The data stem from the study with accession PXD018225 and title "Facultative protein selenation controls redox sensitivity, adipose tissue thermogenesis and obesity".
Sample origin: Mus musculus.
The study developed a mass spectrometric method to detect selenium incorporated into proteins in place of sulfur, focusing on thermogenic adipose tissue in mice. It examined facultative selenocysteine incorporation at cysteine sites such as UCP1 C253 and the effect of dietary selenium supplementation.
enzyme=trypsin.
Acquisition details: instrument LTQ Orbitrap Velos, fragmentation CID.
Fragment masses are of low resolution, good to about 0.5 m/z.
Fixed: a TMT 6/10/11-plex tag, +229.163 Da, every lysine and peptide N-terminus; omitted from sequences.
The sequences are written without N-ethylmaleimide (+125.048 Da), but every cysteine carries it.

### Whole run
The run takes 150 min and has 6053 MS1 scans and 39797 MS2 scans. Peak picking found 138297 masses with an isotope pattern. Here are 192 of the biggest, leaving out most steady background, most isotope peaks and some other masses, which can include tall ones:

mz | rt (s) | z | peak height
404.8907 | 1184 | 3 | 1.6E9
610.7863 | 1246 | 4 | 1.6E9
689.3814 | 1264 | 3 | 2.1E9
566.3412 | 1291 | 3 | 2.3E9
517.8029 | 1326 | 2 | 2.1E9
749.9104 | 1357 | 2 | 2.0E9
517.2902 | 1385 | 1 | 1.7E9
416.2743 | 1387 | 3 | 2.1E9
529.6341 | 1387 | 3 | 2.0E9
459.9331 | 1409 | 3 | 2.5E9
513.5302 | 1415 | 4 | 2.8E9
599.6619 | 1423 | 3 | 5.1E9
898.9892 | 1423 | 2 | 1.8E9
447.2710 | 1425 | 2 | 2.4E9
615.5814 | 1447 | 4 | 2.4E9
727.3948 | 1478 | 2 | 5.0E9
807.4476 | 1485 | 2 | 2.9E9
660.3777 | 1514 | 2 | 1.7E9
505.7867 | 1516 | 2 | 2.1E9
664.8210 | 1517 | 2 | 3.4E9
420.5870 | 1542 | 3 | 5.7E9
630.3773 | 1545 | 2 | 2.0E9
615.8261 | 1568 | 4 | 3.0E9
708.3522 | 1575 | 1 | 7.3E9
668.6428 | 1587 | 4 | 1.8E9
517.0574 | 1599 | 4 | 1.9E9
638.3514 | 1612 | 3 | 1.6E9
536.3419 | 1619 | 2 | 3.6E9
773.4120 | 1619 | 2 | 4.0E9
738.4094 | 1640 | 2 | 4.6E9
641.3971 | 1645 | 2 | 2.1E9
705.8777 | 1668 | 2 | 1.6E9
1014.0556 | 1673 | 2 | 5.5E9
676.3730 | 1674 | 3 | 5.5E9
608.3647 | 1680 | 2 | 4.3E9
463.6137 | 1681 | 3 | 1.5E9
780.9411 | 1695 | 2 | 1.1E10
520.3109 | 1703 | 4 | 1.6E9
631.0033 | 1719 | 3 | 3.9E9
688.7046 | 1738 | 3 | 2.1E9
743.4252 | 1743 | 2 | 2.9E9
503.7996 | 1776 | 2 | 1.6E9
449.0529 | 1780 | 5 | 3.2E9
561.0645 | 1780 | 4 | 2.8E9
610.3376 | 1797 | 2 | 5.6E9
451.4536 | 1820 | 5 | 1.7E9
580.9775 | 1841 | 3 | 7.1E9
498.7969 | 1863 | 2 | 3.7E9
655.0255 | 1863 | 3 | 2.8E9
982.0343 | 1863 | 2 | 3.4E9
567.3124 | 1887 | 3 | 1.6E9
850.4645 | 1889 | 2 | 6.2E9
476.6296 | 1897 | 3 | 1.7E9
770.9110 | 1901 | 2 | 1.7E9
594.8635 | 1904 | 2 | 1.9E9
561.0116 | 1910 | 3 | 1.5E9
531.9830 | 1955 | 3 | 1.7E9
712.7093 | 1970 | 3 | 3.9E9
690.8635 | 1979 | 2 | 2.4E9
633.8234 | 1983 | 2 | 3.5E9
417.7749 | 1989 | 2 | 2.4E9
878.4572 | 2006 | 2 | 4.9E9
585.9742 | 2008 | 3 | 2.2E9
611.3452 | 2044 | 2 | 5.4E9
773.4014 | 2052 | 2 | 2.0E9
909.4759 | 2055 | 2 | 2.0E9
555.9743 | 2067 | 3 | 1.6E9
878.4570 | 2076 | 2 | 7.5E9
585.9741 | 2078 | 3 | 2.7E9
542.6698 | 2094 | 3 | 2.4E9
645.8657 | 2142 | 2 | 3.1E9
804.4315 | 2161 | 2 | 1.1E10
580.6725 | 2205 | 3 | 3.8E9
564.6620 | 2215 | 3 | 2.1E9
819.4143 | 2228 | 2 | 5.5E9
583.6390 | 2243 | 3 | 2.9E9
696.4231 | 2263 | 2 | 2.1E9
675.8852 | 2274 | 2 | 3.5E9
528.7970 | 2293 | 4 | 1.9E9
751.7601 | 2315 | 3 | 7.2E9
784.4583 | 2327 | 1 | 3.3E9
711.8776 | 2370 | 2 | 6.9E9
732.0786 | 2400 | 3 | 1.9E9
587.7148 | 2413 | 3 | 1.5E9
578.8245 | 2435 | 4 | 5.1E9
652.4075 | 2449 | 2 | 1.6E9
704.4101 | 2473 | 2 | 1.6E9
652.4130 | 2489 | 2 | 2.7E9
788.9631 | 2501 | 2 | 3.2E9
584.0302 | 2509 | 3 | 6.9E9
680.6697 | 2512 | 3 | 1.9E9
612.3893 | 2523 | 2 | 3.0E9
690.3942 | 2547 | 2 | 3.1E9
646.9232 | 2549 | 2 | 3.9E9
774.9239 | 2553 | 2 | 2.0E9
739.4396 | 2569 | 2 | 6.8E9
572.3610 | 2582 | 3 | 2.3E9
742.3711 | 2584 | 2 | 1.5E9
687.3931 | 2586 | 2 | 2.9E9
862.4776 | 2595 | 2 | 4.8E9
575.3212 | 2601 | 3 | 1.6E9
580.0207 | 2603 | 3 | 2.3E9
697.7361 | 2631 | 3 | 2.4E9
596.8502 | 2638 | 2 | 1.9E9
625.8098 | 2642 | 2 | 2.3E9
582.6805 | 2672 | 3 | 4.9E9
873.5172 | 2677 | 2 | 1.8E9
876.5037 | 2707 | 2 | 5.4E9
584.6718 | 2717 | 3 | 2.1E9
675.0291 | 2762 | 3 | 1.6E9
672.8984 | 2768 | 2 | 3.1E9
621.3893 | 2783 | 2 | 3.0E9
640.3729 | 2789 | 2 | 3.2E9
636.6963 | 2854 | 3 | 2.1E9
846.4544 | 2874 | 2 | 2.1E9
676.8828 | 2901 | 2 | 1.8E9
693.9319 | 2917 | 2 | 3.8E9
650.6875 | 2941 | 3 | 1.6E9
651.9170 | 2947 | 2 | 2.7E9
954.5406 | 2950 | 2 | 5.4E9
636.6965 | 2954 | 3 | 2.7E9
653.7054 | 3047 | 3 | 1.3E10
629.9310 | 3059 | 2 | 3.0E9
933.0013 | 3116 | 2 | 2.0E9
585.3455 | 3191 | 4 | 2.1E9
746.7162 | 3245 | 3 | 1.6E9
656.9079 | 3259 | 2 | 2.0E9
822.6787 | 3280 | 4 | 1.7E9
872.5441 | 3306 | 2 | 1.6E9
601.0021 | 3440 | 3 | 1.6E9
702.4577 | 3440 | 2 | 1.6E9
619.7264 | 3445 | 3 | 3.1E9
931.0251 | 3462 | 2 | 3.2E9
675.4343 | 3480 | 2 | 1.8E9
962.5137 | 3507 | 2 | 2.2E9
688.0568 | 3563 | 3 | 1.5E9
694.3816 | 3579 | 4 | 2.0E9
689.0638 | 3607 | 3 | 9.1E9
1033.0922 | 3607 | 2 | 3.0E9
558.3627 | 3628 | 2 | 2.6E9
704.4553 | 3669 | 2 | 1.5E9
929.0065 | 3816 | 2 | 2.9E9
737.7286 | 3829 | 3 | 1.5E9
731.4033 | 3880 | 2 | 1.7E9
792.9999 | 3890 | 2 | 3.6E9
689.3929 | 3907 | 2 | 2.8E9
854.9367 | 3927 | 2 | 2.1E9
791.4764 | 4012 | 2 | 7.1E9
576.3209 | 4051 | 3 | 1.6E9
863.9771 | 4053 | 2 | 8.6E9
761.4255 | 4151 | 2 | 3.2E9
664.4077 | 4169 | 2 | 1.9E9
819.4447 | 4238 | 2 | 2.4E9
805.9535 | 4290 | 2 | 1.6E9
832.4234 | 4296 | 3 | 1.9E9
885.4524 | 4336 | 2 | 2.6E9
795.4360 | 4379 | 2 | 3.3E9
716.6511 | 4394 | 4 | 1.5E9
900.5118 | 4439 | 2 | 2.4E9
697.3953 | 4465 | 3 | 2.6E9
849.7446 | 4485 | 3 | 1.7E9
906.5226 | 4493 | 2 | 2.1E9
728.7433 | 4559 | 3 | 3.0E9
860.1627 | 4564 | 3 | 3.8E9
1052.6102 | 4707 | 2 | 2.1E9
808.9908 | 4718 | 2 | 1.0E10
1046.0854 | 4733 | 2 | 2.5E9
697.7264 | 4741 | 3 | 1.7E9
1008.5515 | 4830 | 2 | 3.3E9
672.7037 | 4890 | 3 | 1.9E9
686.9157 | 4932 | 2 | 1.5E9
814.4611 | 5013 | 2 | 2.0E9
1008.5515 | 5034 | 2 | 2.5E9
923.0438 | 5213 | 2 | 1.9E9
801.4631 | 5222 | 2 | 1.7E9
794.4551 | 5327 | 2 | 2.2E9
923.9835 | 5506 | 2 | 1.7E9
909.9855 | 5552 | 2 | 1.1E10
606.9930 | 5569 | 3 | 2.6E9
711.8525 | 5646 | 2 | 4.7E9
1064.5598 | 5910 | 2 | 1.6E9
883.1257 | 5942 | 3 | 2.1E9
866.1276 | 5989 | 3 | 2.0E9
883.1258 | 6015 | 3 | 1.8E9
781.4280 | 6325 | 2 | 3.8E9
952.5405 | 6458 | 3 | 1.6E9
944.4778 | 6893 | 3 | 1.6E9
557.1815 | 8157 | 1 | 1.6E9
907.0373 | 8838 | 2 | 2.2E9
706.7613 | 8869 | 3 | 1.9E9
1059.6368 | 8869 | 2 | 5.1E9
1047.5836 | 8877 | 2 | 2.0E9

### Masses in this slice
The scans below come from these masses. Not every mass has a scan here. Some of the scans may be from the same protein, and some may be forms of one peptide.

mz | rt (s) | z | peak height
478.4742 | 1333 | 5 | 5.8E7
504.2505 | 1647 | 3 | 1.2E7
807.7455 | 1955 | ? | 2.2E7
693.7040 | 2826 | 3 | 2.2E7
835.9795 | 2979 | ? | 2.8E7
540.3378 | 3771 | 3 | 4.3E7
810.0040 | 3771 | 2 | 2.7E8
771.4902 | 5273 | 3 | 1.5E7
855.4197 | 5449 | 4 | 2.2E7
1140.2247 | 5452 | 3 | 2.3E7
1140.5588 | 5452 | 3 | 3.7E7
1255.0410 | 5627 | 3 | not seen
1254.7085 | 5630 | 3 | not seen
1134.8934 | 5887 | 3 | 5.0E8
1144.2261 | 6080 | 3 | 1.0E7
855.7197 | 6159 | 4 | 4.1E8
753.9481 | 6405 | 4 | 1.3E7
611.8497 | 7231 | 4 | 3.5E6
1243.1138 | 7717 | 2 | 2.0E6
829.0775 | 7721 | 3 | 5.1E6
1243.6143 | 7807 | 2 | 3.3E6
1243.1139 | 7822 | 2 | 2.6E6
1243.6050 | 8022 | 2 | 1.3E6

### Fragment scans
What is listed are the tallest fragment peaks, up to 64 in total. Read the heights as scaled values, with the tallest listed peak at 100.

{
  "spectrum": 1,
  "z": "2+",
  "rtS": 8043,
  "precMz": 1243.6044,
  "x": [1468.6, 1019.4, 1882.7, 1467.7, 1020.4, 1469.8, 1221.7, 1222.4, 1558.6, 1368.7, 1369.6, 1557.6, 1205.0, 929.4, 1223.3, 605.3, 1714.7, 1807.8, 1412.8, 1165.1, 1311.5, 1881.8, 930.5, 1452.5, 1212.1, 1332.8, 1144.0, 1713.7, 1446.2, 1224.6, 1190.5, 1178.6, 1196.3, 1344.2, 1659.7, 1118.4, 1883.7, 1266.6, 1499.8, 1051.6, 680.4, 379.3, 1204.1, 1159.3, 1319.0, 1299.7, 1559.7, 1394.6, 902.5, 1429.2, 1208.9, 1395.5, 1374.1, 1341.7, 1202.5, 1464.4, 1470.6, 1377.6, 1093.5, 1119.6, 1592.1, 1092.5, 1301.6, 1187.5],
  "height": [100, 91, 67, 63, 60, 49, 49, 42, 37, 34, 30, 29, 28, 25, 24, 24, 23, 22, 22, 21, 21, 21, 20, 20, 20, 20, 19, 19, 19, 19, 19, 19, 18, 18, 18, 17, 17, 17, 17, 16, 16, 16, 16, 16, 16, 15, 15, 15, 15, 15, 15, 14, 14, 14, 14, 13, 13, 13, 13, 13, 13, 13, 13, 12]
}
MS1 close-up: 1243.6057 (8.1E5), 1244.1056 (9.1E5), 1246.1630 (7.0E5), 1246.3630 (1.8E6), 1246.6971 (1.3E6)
Fragment ions: y3 = 379.3 | y6 = 680.4 | y9 = 1019.4 | y10 = 1118.4 | y12 = 1394.6 | y13 = 1557.6 | y15 = 1713.7 | y17 = 1881.8 | b2 = 605.3 | b6 = 929.4 | b7 = 1092.5 | b8 = 1221.7 | b9 = 1368.7 | b10 = 1467.7 | y12-NH3 = 1377.6 | b12-H2O = 1659.7 | y9 isotope = 1020.4 | b9 isotope = 1369.6 | y12 isotope = 1395.5 | y15 isotope = 1714.7
Peptide candidates:
1) FCPAGVYEFVPLEQ(deam)GDGFR, good, 85%
Protein: Electron transfer flavoprotein-ubiquinone oxidoreductase, mitochondrial (Etfdh, Q921G7)

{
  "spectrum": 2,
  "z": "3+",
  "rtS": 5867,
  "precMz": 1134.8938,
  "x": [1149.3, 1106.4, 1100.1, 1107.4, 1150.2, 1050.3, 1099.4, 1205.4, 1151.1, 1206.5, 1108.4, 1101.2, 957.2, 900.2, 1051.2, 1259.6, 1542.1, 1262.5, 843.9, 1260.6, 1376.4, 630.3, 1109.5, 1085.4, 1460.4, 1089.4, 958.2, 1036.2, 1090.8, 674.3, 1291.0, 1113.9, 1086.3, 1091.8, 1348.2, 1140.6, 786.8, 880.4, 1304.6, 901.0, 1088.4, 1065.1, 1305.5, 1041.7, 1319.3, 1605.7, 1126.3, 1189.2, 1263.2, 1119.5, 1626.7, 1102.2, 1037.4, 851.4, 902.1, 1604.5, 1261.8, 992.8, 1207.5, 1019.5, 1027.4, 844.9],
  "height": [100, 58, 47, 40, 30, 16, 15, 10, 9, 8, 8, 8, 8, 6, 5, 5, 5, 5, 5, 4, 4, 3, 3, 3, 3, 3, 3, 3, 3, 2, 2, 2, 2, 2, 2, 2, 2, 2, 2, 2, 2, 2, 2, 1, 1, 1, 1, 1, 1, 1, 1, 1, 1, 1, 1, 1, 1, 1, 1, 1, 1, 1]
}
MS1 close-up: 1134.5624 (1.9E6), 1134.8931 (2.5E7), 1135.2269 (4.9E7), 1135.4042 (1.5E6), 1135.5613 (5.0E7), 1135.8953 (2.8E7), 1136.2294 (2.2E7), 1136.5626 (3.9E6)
Fragment ions: y12 = 1106.4 | y13 = 1205.4 | b3 = 674.3 | b6 = 1259.6 | b6++ = 630.3 | b11++ = 900.2 | b12++ = 957.2 | b13++ = 1050.3 | b14++ = 1099.4 | b15++ = 1149.3 | b21++ = 1376.4 | b23++ = 1460.4 | y12-NH3 = 1089.4 | y12 isotope = 1107.4 | y13 isotope = 1206.5 | b6 isotope = 1260.6
Peptide candidates:
1) TCDIKDPSQNINWVVPEGGGGPAYNGM, firm, 99%
Protein: Electron transfer flavoprotein-ubiquinone oxidoreductase, mitochondrial (Etfdh, Q921G7)

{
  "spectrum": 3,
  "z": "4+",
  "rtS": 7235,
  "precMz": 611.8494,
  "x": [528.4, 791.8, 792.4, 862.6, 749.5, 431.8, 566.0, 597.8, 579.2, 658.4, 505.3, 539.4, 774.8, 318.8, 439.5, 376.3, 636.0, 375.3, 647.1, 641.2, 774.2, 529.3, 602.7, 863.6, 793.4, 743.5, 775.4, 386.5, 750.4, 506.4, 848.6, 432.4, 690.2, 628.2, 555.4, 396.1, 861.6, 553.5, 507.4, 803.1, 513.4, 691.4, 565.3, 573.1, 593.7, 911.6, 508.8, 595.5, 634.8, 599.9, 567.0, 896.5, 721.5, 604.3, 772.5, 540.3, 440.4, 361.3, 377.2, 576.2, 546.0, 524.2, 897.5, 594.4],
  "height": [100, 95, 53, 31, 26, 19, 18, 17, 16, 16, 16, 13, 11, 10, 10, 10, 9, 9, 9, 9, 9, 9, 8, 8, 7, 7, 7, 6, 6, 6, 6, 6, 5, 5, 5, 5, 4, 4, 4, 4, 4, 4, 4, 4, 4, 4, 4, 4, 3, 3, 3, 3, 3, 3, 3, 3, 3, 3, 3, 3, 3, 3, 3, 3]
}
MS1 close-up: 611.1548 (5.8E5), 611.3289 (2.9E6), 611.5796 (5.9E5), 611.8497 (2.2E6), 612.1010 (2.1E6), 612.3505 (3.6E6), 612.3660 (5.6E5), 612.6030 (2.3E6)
Fragment ions: y11++ = 658.4 | y11+++ = 439.5 | y13++ = 743.5 | y14++ = 791.8 | y14+++ = 528.4 | y15++ = 848.6 | b3 = 539.4 | b5 = 749.5 | b5++ = 375.3 | b6 or b14++ = 862.6 | b3 isotope = 540.3 | b5 isotope = 750.4
Peptide candidates:
1) IPVPILPGLPMN(deam)NHGNYIVR, speculative, 35%
2) IPVPILPGLPMNN(deam)HGNYIVR, speculative, 25%
3) IPVPILPGLPMNNHGN(deam)YIVR, speculative, 15%
Protein: Electron transfer flavoprotein-ubiquinone oxidoreductase, mitochondrial (Etfdh, Q921G7), if the peptide is right

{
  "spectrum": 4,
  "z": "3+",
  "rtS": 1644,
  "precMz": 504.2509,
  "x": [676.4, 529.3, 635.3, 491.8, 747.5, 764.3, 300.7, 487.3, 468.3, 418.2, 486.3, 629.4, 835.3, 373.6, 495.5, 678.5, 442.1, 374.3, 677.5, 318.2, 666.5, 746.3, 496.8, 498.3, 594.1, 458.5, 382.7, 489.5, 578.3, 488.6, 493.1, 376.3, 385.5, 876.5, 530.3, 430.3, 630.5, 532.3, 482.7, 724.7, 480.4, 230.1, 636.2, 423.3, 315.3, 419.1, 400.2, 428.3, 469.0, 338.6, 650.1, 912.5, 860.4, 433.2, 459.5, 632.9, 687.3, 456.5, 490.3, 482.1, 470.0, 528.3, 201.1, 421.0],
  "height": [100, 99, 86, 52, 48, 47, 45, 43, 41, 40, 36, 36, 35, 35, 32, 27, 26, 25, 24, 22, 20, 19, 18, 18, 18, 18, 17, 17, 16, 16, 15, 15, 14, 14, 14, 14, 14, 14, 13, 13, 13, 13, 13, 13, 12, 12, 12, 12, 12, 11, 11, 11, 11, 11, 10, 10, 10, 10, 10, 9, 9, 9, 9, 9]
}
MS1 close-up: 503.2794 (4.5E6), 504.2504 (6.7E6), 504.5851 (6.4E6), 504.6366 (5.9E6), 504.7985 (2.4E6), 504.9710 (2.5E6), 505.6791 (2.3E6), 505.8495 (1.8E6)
Fragment ions: y4 = 578.3 | y5 = 635.3 | y5++ = 318.2 | y6 = 764.3 | y6++ = 382.7 | y7 = 835.3 | y7++ = 418.2 | y8++ = 491.8 | b2 = 430.3 | b3 = 529.3 | b4 = 676.4 | b5 = 747.5 | b5++ = 374.3 | b6 = 876.5 | b9++ = 650.1 | b10++ = 678.5 | prec-H2O+++ = 498.3 | b3 isotope = 530.3 | y5 isotope = 636.2 | b4 isotope = 677.5
Peptide candidates:
1) VTVFAEGCHGH, firm, 99%
Protein: Electron transfer flavoprotein-ubiquinone oxidoreductase, mitochondrial (Etfdh, Q921G7)

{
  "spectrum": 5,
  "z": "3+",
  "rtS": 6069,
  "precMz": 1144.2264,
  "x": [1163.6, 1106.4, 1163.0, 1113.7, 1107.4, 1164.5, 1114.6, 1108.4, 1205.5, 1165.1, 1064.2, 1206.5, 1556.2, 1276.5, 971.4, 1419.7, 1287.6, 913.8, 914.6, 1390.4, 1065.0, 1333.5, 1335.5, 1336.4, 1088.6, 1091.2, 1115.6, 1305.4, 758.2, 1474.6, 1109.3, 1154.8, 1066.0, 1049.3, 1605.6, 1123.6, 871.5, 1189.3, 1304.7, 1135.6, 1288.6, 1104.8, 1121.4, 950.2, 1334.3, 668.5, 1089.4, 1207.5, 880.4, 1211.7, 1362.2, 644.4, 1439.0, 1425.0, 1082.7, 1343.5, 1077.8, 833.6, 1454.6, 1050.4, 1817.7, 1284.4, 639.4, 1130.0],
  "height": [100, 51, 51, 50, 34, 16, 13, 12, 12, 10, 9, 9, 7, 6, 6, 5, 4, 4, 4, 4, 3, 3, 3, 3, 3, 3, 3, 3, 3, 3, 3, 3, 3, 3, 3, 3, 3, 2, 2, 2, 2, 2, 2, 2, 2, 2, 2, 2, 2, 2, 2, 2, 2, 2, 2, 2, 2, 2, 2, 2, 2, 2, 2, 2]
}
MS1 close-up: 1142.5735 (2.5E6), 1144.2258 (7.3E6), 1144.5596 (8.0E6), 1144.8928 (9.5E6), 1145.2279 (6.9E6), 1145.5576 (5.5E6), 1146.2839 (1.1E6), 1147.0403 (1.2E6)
Relative to scan 2, this peptide measures about 28.00 Da heavier. The peaks in common include that scan's y12 and y13. Moved by the same mass, divided by the ion's charge: that scan's b6 to 1287.6, b13++ to 1064.2, b14++ to 1113.7, b15++ to 1163.0, b21++ to 1390.4.
Fragment ions: y10 = 880.4 | y12 = 1106.4 | y13 = 1205.5 | b6 = 1287.6 | b13++ = 1064.2 | b14++ = 1113.7 | b15++ = 1163.0 | b16++ = 1211.7 | b21++ = 1390.4 | y12 isotope = 1107.4 | y13 isotope = 1206.5 | b6 isotope = 1288.6
Peptide candidates:
1) T(fo)CDIKDPSQNINWVVPEGGGGPAYNGM, fair, 75%
2) TCDIKDPS(fo)QNINWVVPEGGGGPAYNGM, speculative, 10%
Protein: Electron transfer flavoprotein-ubiquinone oxidoreductase, mitochondrial (Etfdh, Q921G7)

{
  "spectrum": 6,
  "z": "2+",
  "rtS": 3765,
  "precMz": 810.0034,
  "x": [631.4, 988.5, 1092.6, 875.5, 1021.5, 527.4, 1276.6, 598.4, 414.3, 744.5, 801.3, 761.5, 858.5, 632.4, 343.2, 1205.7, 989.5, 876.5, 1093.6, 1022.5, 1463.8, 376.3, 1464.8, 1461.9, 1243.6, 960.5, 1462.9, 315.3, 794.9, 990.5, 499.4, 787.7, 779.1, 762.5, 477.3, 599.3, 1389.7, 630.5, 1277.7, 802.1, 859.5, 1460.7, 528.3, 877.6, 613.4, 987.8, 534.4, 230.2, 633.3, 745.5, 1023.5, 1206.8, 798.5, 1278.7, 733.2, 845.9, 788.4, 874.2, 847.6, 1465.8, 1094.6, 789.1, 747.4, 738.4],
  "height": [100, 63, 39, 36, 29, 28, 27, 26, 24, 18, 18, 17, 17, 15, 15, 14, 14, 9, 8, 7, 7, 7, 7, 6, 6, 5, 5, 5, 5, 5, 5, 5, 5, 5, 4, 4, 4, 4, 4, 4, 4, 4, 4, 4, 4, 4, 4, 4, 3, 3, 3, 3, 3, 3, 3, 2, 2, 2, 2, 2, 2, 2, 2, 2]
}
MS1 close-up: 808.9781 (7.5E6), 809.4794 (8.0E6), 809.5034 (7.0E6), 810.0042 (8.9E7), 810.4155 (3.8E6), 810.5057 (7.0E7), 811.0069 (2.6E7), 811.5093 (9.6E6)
Fragment ions: y1 = 376.3 | y2 = 477.3 | y3 = 534.4 | y4 = 631.4 | y5 = 744.5 | y6 = 858.5 | y7 = 1021.5 | y8 = 1092.6 | y9 = 1205.7 | y10 = 1276.6 | b1 = 343.2 | b2 = 414.3 | b3 = 527.4 | b4 = 598.4 | b5 = 761.5 | b6 = 875.5 | b7 = 988.5 | b10 = 1243.6 | y4-H2O = 613.4 | a1 = 315.3 | a3 = 499.4 | a6 = 847.6 | prec-H2O++ = 801.3 | b3 isotope = 528.3 | b4 isotope = 599.3 | y4 isotope = 632.4 | y5 isotope = 745.5 | b5 isotope = 762.5 | y6 isotope = 859.5 | b6 isotope = 876.5 | b7 isotope = 989.5 | y7 isotope = 1022.5 | y8 isotope = 1093.6 | y9 isotope = 1206.8 | y10 isotope = 1277.7
Peptide candidates:
1) IAIAYNLPGTK, firm, 99%
Protein: Pentatricopeptide repeat-containing protein 2, mitochondrial (Ptcd2, Q8R3K3)

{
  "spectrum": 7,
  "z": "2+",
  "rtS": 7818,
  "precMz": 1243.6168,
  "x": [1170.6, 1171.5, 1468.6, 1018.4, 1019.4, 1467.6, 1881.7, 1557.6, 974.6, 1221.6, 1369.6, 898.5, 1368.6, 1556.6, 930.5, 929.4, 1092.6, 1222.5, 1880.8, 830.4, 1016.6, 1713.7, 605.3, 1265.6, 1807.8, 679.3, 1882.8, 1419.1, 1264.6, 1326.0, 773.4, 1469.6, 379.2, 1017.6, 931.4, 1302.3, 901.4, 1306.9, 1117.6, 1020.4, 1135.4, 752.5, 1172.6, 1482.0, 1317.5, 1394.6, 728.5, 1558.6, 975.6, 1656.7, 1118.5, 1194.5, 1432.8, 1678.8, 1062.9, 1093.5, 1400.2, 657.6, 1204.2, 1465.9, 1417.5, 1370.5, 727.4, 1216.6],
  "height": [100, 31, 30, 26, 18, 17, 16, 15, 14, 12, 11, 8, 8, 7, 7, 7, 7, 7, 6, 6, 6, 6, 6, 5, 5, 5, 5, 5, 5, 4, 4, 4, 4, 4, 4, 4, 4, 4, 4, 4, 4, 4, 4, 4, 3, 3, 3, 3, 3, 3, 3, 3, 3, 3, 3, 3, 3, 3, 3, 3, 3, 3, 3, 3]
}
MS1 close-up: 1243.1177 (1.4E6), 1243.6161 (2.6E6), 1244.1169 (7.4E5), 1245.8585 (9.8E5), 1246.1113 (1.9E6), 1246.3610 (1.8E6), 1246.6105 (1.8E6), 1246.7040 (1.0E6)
Fragment ions: y3 = 379.2 | y6 = 679.3 | y9 = 1018.4 | y10 = 1117.6 | y11 = 1264.6 | y13 = 1556.6 | y17 = 1880.8 | b2 = 605.3 | b4 = 773.4 | b5 = 830.4 | b6 = 929.4 | b7 = 1092.6 | b8 = 1221.6 | b9 = 1368.6 | b10 = 1467.6 | a6 = 901.4 | y9 isotope = 1019.4 | b7 isotope = 1093.5 | y10 isotope = 1118.5 | b8 isotope = 1222.5
Peptide candidates:
1) FCPAGVYEFVPLEQGDGFR selected as M+1, firm, 98%
Protein: Electron transfer flavoprotein-ubiquinone oxidoreductase, mitochondrial (Etfdh, Q921G7)

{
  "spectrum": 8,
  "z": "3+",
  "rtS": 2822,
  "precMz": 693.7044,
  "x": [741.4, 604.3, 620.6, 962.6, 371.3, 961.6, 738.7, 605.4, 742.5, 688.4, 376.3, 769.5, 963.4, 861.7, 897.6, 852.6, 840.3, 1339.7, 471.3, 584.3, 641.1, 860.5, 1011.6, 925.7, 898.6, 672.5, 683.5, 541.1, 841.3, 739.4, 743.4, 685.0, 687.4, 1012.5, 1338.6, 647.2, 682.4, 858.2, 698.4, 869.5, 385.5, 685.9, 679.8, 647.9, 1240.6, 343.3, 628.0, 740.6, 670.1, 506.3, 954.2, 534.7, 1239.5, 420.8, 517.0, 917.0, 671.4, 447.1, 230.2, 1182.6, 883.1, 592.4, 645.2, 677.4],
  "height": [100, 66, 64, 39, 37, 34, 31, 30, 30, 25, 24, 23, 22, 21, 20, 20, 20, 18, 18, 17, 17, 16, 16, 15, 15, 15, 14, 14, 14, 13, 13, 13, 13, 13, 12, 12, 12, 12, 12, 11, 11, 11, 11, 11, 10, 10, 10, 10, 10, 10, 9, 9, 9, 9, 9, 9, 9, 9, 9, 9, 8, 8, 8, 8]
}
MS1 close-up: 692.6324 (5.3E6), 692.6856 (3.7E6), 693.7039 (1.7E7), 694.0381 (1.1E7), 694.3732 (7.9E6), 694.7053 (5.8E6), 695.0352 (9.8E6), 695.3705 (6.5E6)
Fragment ions: y1 = 376.3 | y2 = 604.3 | y3 = 741.4 | y3++ = 371.3 | y4++ = 420.8 | y6 = 1182.6 | b1 = 343.3 | b2 = 471.3 | b3 = 584.3 | b4 = 698.4 | b5 = 769.5 | b6 = 897.6 | b7 = 1011.6 | b7++ = 506.3 | b8++ = 620.6 | b9 = 1338.6 | b9++ = 670.1 | b10++ = 738.7 | b11++ = 852.6 | y2 isotope = 605.4 | y3 isotope = 742.5 | b6 isotope = 898.6 | b7 isotope = 1012.5
Peptide candidates:
1) LQINAQNCVHCK, firm, 99%
Protein: Electron transfer flavoprotein-ubiquinone oxidoreductase, mitochondrial (Etfdh, Q921G7)

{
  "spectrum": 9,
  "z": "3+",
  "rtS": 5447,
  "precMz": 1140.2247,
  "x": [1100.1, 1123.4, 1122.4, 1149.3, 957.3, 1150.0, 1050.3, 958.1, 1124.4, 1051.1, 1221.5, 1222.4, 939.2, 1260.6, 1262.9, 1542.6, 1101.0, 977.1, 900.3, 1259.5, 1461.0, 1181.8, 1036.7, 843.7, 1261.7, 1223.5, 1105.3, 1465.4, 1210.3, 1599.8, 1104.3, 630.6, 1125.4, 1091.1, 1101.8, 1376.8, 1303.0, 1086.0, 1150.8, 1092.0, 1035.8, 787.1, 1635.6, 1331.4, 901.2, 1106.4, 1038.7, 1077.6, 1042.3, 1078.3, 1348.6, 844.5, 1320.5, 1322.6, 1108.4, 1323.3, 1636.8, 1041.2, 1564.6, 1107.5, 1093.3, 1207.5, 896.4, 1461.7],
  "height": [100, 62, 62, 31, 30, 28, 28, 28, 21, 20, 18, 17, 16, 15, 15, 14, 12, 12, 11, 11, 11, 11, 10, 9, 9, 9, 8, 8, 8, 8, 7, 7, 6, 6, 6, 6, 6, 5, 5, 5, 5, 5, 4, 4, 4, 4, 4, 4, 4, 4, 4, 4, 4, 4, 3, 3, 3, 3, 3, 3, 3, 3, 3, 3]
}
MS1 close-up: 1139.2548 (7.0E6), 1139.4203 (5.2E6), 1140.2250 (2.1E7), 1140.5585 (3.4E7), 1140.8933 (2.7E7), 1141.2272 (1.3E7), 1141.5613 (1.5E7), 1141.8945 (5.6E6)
Relative to scan 2, this peptide measures about 15.99 Da heavier. Recurring here: that scan's b6, b11++, b12++, b13++ and b15++. Moved by the same mass: scan 2's y12 to 1122.4, y13 to 1221.5.
Fragment ions: y10 = 896.4 | y12 = 1122.4 | y13 = 1221.5 | y14 = 1320.5 | b6 = 1259.5 | b10++ = 843.7 | b11++ = 900.3 | b12++ = 957.3 | b13++ = 1050.3 | b15++ = 1149.3 | y12-H2O = 1104.3 | y12-NH3 = 1105.3 | y12-NH3 isotope = 1106.4 | y13 isotope = 1222.4
Peptide candidates:
1) TCDIKDPSQNINWVVPEGGGGPAYNGM(ox), good, 90%
Protein: Electron transfer flavoprotein-ubiquinone oxidoreductase, mitochondrial (Etfdh, Q921G7)

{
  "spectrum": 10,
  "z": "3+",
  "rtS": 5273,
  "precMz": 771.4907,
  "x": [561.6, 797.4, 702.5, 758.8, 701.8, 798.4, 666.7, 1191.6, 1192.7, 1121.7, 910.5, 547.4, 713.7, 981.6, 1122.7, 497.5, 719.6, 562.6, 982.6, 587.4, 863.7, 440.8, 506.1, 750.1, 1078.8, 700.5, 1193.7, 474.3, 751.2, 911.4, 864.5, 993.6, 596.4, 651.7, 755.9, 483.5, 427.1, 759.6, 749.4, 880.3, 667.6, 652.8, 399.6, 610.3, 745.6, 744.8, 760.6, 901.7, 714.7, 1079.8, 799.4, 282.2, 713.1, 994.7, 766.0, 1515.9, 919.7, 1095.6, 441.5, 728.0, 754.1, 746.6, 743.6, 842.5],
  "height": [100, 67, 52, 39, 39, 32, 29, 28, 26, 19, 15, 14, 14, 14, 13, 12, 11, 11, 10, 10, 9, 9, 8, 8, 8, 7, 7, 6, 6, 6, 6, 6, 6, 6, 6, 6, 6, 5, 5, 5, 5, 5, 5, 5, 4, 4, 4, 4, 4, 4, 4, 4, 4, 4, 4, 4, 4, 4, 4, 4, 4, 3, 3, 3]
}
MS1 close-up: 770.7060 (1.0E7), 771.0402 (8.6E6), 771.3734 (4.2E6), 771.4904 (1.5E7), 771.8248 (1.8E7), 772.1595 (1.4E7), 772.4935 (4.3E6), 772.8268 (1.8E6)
Fragment ions: y4 = 474.3 | y6 = 700.5 | y7 = 797.4 | y8 = 910.5 | y9 = 981.6 | y11 = 1191.6 | y11++ = 596.4 | y16++ = 863.7 | b1 = 587.4 | b4++ = 440.8 | b5 = 993.6 | b5++ = 497.5 | b6 = 1121.7 | b6++ = 561.6 | b8++ = 666.7 | b9++ = 701.8 | b10 = 1515.9 | b10++ = 758.8 | y7 isotope = 798.4 | y8 isotope = 911.4 | y9 isotope = 982.6 | b5 isotope = 994.7 | b6 isotope = 1122.7 | y11 isotope = 1192.7
Peptide candidates:
1) KPPVLQPLALPPELSVR, firm, 99%
Protein: Phosphoribosylformylglycinamidine synthase (Pfas, Q5SUR0)

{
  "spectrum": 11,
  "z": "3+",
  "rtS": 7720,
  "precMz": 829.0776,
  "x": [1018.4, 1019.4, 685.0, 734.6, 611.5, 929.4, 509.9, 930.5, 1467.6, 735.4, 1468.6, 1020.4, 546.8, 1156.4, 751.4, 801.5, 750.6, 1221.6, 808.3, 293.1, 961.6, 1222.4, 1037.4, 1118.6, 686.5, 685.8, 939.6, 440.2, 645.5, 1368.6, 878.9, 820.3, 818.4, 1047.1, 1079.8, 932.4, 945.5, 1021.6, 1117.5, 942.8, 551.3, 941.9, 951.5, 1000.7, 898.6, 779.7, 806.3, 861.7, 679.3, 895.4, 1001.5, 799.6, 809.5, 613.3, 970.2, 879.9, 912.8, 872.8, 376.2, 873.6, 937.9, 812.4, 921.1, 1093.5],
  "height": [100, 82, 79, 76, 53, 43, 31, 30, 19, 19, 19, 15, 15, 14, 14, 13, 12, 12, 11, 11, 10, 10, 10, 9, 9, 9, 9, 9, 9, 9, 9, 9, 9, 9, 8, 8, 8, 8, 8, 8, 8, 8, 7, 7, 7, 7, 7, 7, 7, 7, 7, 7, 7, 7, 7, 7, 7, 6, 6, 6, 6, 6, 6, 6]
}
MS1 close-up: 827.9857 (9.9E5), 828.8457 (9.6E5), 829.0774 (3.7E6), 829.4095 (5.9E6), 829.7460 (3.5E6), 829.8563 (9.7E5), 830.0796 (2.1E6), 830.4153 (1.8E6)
Relative to scan 1, the neutral mass is about 0.98 Da lighter. The peaks in common include that scan's b6, b8, b9 and b10.
Fragment ions: y5 = 551.3 | y6 = 679.3 | y7 = 808.3 | y9 = 1018.4 | y9++ = 509.9 | y10 = 1117.5 | b6 = 929.4 | b7++ = 546.8 | b8 = 1221.6 | b8++ = 611.5 | b9 = 1368.6 | b9++ = 685.0 | b10 = 1467.6 | b10++ = 734.6 | b18++ = 1156.4 | y9-NH3 = 1001.5 | b5-H2O = 812.4 | y17-NH3++ or y17-H2O++ = 932.4 | y7 isotope = 809.5 | b6 isotope = 930.5 | y9 isotope = 1019.4 | b8 isotope = 1222.4 | b10 isotope = 1468.6
Peptide candidates:
1) FCPAGVYEFVPLEQGDGFR, good, 90%
Protein: Electron transfer flavoprotein-ubiquinone oxidoreductase, mitochondrial (Etfdh, Q921G7)

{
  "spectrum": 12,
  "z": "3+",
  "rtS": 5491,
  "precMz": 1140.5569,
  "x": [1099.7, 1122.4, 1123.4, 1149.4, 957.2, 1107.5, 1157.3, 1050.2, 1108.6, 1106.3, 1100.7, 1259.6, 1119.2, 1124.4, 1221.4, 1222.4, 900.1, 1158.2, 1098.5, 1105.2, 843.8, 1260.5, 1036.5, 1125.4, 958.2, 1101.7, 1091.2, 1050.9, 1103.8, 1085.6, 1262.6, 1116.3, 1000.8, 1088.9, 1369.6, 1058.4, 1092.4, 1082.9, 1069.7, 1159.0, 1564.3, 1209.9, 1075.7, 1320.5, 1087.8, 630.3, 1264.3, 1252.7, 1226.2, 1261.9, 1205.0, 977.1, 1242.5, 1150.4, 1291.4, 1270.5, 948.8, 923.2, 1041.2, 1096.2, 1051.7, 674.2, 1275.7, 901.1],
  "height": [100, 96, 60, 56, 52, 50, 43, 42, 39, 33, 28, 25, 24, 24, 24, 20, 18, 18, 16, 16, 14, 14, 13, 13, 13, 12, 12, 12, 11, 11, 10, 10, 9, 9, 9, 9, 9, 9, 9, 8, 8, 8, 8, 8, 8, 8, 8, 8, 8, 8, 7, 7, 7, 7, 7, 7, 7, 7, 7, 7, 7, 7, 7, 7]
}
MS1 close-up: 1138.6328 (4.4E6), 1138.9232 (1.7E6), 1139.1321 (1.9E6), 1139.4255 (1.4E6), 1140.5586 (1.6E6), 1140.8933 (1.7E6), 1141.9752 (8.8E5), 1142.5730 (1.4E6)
Fragment ions: y12 = 1122.4 | y13 = 1221.4 | y14 = 1320.5 | b3 = 674.2 | b6 = 1259.6 | b6++ = 630.3 | b11++ = 900.1 | b12++ = 957.2 | b13++ = 1050.2 | b14++ = 1099.7 | b15++ = 1149.4 | b17++ = 1262.6 | b6-NH3 = 1242.5 | b13-H2O++ = 1041.2 | y12 isotope = 1123.4 | y13 isotope = 1222.4 | b6 isotope = 1260.5
Peptide candidates:
1) TCDIKDPSQNINWVVPEGGGGP(ox)AYNGM selected as M+1, speculative, 25%
2) TCDIKDPSQNINWVVP(ox)EGGGGPAYNGM selected as M+1, speculative, 25%
3) TCDIKDPSQNINWVVPEGGGGPAYN(deam)GM(ox), speculative, 15%
4) TCDIKDPSQNINWVVPEGGGGPAYNGM(ox) selected as M+1, speculative, 15%
Protein: Electron transfer flavoprotein-ubiquinone oxidoreductase, mitochondrial (Etfdh, Q921G7)

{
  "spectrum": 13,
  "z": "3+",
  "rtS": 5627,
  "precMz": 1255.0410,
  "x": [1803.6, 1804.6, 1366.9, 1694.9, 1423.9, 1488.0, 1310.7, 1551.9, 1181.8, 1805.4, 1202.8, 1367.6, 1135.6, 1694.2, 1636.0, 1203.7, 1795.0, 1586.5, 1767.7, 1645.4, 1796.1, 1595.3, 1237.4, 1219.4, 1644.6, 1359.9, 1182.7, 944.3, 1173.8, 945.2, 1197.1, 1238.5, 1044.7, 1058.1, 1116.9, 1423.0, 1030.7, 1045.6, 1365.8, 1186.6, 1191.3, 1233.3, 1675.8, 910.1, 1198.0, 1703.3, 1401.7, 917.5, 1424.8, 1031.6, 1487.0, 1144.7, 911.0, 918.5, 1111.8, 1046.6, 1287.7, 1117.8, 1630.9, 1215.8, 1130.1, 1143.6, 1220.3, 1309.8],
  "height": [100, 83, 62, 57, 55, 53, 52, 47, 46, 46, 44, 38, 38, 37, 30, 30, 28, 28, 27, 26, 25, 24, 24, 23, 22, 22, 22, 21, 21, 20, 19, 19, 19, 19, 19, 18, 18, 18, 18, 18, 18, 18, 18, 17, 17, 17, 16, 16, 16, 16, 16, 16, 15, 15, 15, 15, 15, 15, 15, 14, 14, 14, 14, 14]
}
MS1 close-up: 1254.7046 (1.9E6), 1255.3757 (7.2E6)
Fragment ions: y6 = 917.5 | y7 = 1030.7 | y8 = 1143.6 | y10 = 1401.7 | y14++ = 1044.7 | y16++ = 1173.8 | y20++ = 1423.9 | y23+++ = 1135.6 | b7 = 1287.7 | b13++ = 1116.9 | b17++ = 1366.9 | b21++ = 1595.3 | b22++ = 1644.6 | b23++ = 1694.2
Peptide candidates:
1) ESLKELEEEEAEKEEQ(deam)LLQQSVVK selected as M+1, speculative, 30%
2) ESLKELEEEEAEKEEQLLQ(deam)QSVVK selected as M+1, speculative, 15%
3) ESLKELEEEEAEKEEQLLQQSVVK selected as M+2, speculative, 15%
4) ESLKELEEEEAEKEEQLLQQ(deam)SVVK selected as M+1, speculative, 15%
Protein: Phosducin-like protein 3 (Pdcl3, Q8BVF2), if the peptide is right

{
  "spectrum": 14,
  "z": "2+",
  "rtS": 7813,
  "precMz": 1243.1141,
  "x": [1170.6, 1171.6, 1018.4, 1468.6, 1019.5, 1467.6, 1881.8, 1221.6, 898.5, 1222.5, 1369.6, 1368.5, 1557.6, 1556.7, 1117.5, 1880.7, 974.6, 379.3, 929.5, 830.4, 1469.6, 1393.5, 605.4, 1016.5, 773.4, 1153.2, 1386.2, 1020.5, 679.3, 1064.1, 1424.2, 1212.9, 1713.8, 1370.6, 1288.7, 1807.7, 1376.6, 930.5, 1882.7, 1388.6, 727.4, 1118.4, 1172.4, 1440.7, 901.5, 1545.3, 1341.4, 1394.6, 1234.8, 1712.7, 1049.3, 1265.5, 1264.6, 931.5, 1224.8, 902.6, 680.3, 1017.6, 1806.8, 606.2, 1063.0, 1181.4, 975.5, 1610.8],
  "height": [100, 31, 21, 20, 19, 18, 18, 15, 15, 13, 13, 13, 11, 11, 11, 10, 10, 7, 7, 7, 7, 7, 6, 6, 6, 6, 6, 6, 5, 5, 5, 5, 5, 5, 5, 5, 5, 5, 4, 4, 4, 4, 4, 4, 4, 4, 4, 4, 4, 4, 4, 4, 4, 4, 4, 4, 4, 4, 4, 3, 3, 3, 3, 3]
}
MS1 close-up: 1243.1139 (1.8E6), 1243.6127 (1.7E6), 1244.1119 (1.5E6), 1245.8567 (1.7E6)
The same neutral mass as scan 11, at another charge, but 2 min later. Recurring here: scan 11's b6, b8, b9, b10, y6, y9 and y10.
Fragment ions: y3 = 379.3 | y6 = 679.3 | y9 = 1018.4 | y10 = 1117.5 | y11 = 1264.6 | y13 = 1556.7 | y15 = 1712.7 | y17 = 1880.7 | b2 = 605.4 | b4 = 773.4 | b5 = 830.4 | b6 = 929.5 | b8 = 1221.6 | b9 = 1368.5 | b10 = 1467.6 | b13 = 1806.8 | y12-NH3 = 1376.6 | a6 = 901.5 | b2 isotope = 606.2 | b6 isotope = 930.5 | y10 isotope = 1118.4 | b8 isotope = 1222.5 | b9 isotope = 1369.6 | b10 isotope = 1468.6 | y13 isotope = 1557.6 | y15 isotope = 1713.8 | b13 isotope = 1807.7
Peptide candidates:
1) FCPAGVYEFVPLEQGDGFR, firm, 99%
Protein: Electron transfer flavoprotein-ubiquinone oxidoreductase, mitochondrial (Etfdh, Q921G7)

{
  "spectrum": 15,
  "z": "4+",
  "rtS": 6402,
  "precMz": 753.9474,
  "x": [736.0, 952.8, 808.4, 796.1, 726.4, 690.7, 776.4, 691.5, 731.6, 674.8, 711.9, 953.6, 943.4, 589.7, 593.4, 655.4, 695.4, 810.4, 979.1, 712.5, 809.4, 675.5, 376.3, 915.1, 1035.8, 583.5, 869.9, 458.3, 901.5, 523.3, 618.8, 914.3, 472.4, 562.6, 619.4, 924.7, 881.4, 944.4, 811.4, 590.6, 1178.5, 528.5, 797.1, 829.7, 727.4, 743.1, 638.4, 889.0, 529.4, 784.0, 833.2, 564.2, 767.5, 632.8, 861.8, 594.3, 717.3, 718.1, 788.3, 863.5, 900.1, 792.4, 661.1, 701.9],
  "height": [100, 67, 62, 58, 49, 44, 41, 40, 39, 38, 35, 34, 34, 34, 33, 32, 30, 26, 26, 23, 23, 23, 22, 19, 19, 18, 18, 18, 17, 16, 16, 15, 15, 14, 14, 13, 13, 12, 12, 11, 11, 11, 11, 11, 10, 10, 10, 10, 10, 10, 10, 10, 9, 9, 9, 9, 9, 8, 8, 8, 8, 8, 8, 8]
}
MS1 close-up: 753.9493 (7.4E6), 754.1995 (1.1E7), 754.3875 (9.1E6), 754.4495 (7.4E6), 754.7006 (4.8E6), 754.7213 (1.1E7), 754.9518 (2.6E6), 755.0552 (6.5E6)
Fragment ions: y1 = 376.3 | y3 = 564.2 | y5 = 808.4 | y6++ = 583.5 | y8++ = 711.9 | y9++ = 776.4 | y10++ = 833.2 | y12++ = 979.1 | y13++ = 1035.8 | y13+++ = 690.7 | b4 = 943.4 | b4++ = 472.4 | b6++ = 593.4 | b7++ = 674.8 | b8++ = 731.6 | b9++ = 796.1 | b10++ = 889.0 | b11++ = 924.7 | b12+++ = 736.0 | y5 isotope = 809.4 | b4 isotope = 944.4
Peptide candidates:
1) EKNILEYLEWAKPFTSK, firm, 99%
Protein: Serine/threonine-protein kinase MRCK alpha (Cdc42bpa, Q3UU96)

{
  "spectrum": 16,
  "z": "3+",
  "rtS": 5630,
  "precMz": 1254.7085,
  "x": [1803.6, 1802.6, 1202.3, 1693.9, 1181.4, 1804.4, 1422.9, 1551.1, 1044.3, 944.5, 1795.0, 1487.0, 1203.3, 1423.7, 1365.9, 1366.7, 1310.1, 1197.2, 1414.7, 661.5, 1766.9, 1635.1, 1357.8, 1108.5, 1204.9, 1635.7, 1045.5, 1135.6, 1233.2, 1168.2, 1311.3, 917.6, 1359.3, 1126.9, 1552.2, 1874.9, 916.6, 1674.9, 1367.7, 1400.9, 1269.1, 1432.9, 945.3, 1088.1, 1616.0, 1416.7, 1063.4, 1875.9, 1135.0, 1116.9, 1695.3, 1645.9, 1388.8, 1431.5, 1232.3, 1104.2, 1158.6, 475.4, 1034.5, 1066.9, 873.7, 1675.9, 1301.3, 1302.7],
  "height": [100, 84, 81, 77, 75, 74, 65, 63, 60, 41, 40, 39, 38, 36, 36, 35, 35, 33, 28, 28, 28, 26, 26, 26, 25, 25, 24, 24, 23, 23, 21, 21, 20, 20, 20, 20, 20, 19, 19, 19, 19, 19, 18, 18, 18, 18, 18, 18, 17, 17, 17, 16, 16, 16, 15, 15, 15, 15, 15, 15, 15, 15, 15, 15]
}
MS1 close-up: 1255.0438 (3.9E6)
Fragment ions: y2 = 475.4 | y4 = 661.5 | y6 = 917.6 | y10 = 1400.9 | y12++ = 944.5 | y14++ = 1044.3 | y18++ = 1302.7 | b4 = 916.6 | b6 = 1158.6 | b8 = 1416.7 | b10 = 1674.9 | b12 = 1874.9 | b13++ = 1116.9 | b14++ = 1181.4 | b16++ = 1310.1 | b18++ = 1422.9 | b19++ = 1487.0 | b20++ = 1551.1 | b20+++ = 1034.5 | b21+++ = 1063.4 | b22-H2O++ = 1635.1 | a8 = 1388.8 | b11++ or b16+++ = 873.7 | b10 isotope = 1675.9 | b12 isotope = 1875.9
Peptide candidates:
1) ESLKELEEEEAEKEEQLLQQSVVK selected as M+1, tentative, 50%
2) ESLKELEEEEAEKEEQ(deam)LLQQSVVK, tentative, 40%
Protein: Phosducin-like protein 3 (Pdcl3, Q8BVF2)

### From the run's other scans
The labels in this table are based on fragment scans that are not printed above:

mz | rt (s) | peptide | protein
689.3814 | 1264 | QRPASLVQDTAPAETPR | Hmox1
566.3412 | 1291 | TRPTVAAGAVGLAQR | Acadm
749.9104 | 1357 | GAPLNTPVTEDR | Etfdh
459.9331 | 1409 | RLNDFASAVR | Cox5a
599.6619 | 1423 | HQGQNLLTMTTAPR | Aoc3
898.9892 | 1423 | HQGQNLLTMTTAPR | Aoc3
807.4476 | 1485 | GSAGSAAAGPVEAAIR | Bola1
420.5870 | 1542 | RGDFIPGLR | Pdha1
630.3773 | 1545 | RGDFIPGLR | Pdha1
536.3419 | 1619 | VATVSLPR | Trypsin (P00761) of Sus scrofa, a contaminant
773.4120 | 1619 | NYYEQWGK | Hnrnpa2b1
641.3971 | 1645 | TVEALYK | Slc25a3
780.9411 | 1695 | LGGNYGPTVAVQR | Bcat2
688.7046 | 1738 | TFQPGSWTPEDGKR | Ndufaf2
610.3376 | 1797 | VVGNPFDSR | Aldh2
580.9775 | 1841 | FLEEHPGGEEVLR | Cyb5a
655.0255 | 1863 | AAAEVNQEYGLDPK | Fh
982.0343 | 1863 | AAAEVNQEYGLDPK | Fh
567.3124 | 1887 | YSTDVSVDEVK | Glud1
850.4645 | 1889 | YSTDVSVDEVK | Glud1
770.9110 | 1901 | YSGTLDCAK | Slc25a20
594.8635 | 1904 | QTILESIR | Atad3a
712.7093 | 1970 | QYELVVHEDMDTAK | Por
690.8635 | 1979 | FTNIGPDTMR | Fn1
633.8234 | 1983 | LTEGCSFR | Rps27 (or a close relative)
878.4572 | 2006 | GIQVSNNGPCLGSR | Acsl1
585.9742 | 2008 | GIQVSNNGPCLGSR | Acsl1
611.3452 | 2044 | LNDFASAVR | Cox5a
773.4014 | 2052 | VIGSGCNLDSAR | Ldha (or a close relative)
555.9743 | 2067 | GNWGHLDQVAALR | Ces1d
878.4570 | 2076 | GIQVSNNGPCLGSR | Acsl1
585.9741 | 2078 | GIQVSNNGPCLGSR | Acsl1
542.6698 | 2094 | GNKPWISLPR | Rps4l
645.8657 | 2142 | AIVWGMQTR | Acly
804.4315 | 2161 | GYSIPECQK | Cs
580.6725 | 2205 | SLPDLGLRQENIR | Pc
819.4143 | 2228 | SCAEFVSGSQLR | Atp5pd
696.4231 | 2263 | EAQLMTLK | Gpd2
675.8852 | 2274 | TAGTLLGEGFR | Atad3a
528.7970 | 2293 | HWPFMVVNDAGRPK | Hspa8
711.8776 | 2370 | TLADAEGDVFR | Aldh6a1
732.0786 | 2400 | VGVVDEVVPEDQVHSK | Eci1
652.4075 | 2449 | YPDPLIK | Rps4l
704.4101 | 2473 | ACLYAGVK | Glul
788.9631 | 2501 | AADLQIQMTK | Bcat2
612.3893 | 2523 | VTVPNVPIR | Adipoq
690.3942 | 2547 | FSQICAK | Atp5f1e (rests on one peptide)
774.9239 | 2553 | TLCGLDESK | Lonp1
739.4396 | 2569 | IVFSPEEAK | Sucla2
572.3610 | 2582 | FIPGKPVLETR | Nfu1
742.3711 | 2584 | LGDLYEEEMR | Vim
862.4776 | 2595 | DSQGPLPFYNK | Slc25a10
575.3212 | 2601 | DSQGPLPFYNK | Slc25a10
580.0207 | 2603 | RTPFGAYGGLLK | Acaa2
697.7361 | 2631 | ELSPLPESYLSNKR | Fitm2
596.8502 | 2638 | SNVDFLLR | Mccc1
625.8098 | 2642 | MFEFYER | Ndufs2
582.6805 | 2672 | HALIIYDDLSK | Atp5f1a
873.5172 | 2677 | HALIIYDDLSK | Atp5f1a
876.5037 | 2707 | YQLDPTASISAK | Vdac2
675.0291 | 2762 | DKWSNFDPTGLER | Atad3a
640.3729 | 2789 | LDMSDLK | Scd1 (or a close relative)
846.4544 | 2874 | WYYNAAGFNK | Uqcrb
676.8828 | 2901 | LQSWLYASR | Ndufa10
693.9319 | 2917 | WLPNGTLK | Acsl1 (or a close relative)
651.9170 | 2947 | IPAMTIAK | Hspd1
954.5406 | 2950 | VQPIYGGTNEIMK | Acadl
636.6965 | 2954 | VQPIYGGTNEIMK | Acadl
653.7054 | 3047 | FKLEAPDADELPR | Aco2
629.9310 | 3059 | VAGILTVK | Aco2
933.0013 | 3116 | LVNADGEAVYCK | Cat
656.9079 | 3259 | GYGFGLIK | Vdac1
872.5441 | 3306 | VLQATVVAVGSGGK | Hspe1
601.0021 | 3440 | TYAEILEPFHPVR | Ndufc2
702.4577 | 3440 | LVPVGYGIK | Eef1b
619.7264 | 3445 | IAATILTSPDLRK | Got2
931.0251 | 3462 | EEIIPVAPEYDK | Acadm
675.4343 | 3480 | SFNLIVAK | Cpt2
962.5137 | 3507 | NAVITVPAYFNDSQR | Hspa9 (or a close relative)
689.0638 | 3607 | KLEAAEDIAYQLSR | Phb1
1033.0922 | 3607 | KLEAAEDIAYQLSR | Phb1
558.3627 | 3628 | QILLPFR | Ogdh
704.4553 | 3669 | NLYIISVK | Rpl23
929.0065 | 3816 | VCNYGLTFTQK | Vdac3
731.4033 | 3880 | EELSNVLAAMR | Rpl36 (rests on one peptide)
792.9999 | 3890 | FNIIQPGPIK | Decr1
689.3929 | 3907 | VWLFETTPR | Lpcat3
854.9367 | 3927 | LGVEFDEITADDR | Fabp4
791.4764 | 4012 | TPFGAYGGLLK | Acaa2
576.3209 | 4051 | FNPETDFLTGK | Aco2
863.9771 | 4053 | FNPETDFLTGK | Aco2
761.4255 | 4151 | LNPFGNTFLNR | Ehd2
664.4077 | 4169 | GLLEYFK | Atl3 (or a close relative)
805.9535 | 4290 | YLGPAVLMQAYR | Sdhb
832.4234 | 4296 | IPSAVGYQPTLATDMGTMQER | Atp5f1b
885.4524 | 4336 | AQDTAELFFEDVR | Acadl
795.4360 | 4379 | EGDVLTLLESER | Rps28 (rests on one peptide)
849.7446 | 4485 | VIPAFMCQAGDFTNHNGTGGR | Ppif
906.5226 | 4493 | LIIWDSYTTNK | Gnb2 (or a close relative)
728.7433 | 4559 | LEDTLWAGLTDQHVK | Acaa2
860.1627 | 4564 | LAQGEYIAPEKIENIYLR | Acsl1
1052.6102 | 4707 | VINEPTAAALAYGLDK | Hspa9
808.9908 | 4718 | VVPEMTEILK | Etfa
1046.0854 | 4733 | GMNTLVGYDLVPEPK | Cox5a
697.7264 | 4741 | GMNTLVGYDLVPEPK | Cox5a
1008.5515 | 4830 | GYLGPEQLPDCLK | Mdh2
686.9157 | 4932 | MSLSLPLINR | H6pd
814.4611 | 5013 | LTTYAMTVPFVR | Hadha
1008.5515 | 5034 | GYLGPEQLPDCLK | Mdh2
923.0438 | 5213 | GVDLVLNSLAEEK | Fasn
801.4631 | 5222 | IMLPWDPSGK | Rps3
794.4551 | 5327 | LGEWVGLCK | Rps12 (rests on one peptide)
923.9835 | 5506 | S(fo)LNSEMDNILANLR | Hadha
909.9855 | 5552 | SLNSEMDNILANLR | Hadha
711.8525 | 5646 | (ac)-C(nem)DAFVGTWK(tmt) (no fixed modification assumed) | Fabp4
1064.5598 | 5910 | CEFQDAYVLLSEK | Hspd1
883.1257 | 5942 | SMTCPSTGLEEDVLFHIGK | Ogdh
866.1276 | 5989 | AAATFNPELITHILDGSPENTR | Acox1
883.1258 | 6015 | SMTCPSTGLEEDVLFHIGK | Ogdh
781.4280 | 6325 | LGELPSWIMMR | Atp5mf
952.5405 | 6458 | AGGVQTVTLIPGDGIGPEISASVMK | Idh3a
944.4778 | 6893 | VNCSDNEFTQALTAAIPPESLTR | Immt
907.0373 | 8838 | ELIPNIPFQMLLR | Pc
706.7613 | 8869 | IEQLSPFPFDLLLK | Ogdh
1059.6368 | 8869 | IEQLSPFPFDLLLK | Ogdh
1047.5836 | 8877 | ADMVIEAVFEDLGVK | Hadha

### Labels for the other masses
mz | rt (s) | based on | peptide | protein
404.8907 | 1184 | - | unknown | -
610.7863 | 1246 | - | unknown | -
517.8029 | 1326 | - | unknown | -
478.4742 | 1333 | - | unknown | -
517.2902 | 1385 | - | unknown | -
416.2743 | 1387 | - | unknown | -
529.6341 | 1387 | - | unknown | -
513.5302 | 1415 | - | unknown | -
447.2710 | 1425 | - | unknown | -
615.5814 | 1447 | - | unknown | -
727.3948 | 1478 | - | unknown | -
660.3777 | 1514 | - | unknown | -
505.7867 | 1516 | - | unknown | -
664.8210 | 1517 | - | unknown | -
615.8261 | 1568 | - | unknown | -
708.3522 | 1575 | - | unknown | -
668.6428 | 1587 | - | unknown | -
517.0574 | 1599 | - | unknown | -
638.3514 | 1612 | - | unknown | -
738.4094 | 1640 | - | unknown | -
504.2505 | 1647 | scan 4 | VTVFAEGCHGH | Etfdh
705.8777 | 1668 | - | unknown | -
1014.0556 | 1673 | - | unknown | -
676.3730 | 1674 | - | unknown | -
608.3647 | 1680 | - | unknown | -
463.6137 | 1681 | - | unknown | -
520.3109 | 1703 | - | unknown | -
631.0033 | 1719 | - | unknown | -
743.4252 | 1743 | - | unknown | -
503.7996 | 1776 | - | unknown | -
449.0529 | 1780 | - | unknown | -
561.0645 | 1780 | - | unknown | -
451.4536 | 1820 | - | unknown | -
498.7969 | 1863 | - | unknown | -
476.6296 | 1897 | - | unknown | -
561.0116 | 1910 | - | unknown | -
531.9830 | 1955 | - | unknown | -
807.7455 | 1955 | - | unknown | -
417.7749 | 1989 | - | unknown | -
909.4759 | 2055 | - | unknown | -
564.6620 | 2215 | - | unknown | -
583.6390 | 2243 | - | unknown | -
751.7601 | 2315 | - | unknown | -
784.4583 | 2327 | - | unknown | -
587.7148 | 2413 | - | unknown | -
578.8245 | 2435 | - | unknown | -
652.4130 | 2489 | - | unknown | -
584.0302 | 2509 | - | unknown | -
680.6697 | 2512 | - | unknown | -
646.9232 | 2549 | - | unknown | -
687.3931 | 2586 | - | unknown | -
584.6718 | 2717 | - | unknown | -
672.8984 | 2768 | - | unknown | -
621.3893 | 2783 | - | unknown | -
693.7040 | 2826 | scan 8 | LQINAQNCVHCK | Etfdh
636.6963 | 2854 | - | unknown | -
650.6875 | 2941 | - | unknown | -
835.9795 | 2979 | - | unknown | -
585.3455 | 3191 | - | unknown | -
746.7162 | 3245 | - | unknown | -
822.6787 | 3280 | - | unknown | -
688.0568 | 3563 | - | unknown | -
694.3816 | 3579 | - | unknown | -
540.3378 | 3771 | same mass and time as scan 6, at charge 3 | IAIAYNLPGTK | Ptcd2
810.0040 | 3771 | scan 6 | IAIAYNLPGTK | Ptcd2
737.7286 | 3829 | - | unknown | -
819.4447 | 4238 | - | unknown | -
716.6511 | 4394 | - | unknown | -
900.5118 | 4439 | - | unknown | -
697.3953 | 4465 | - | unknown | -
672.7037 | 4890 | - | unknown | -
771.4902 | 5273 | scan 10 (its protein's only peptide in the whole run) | KPPVLQPLALPPELSVR | Pfas (rests on one peptide)
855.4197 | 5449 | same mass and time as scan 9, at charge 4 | TCDIKDPSQNINWVVPEGGGGPAYNGM(ox) | Etfdh
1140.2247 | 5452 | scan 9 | TCDIKDPSQNINWVVPEGGGGPAYNGM(ox) | Etfdh
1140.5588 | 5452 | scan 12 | TCDIKDPSQNINWVVPEGGGGP(ox)AYNGM selected as M+1 (modification uncertain) | Etfdh
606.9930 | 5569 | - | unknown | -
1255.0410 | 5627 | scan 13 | ESLKELEEEEAEKEEQ(deam)LLQQSVVK selected as M+1 (only a guess) | Pdcl3, if the peptide is right
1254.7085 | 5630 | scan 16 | ESLKELEEEEAEKEEQLLQQSVVK selected as M+1 (uncertain) | Pdcl3
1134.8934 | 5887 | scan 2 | TCDIKDPSQNINWVVPEGGGGPAYNGM | Etfdh
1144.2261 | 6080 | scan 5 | T(fo)CDIKDPSQNINWVVPEGGGGPAYNGM (site uncertain) | Etfdh
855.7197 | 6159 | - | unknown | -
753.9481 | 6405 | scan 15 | EKNILEYLEWAKPFTSK | Cdc42bpa
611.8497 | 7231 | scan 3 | IPVPILPGLPMN(deam)NHGNYIVR (only a guess) | Etfdh, if the peptide is right
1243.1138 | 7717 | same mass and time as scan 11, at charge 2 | FCPAGVYEFVPLEQGDGFR | Etfdh
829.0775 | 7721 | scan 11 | FCPAGVYEFVPLEQGDGFR | Etfdh
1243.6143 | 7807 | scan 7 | FCPAGVYEFVPLEQGDGFR selected as M+1 | Etfdh
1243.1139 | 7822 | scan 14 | FCPAGVYEFVPLEQGDGFR | Etfdh
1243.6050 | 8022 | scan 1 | FCPAGVYEFVPLEQ(deam)GDGFR | Etfdh
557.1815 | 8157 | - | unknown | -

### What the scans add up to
- Scans 1, 2, 4, 5, 7, 8, 9, 11, 12 and 14: 4 peptides of Electron transfer flavoprotein-ubiquinone oxidoreductase, mitochondrial (Etfdh, Q921G7). These scans cover residues 240-250 and 559-616 of its 616 residues. Scan 3 may belong here too.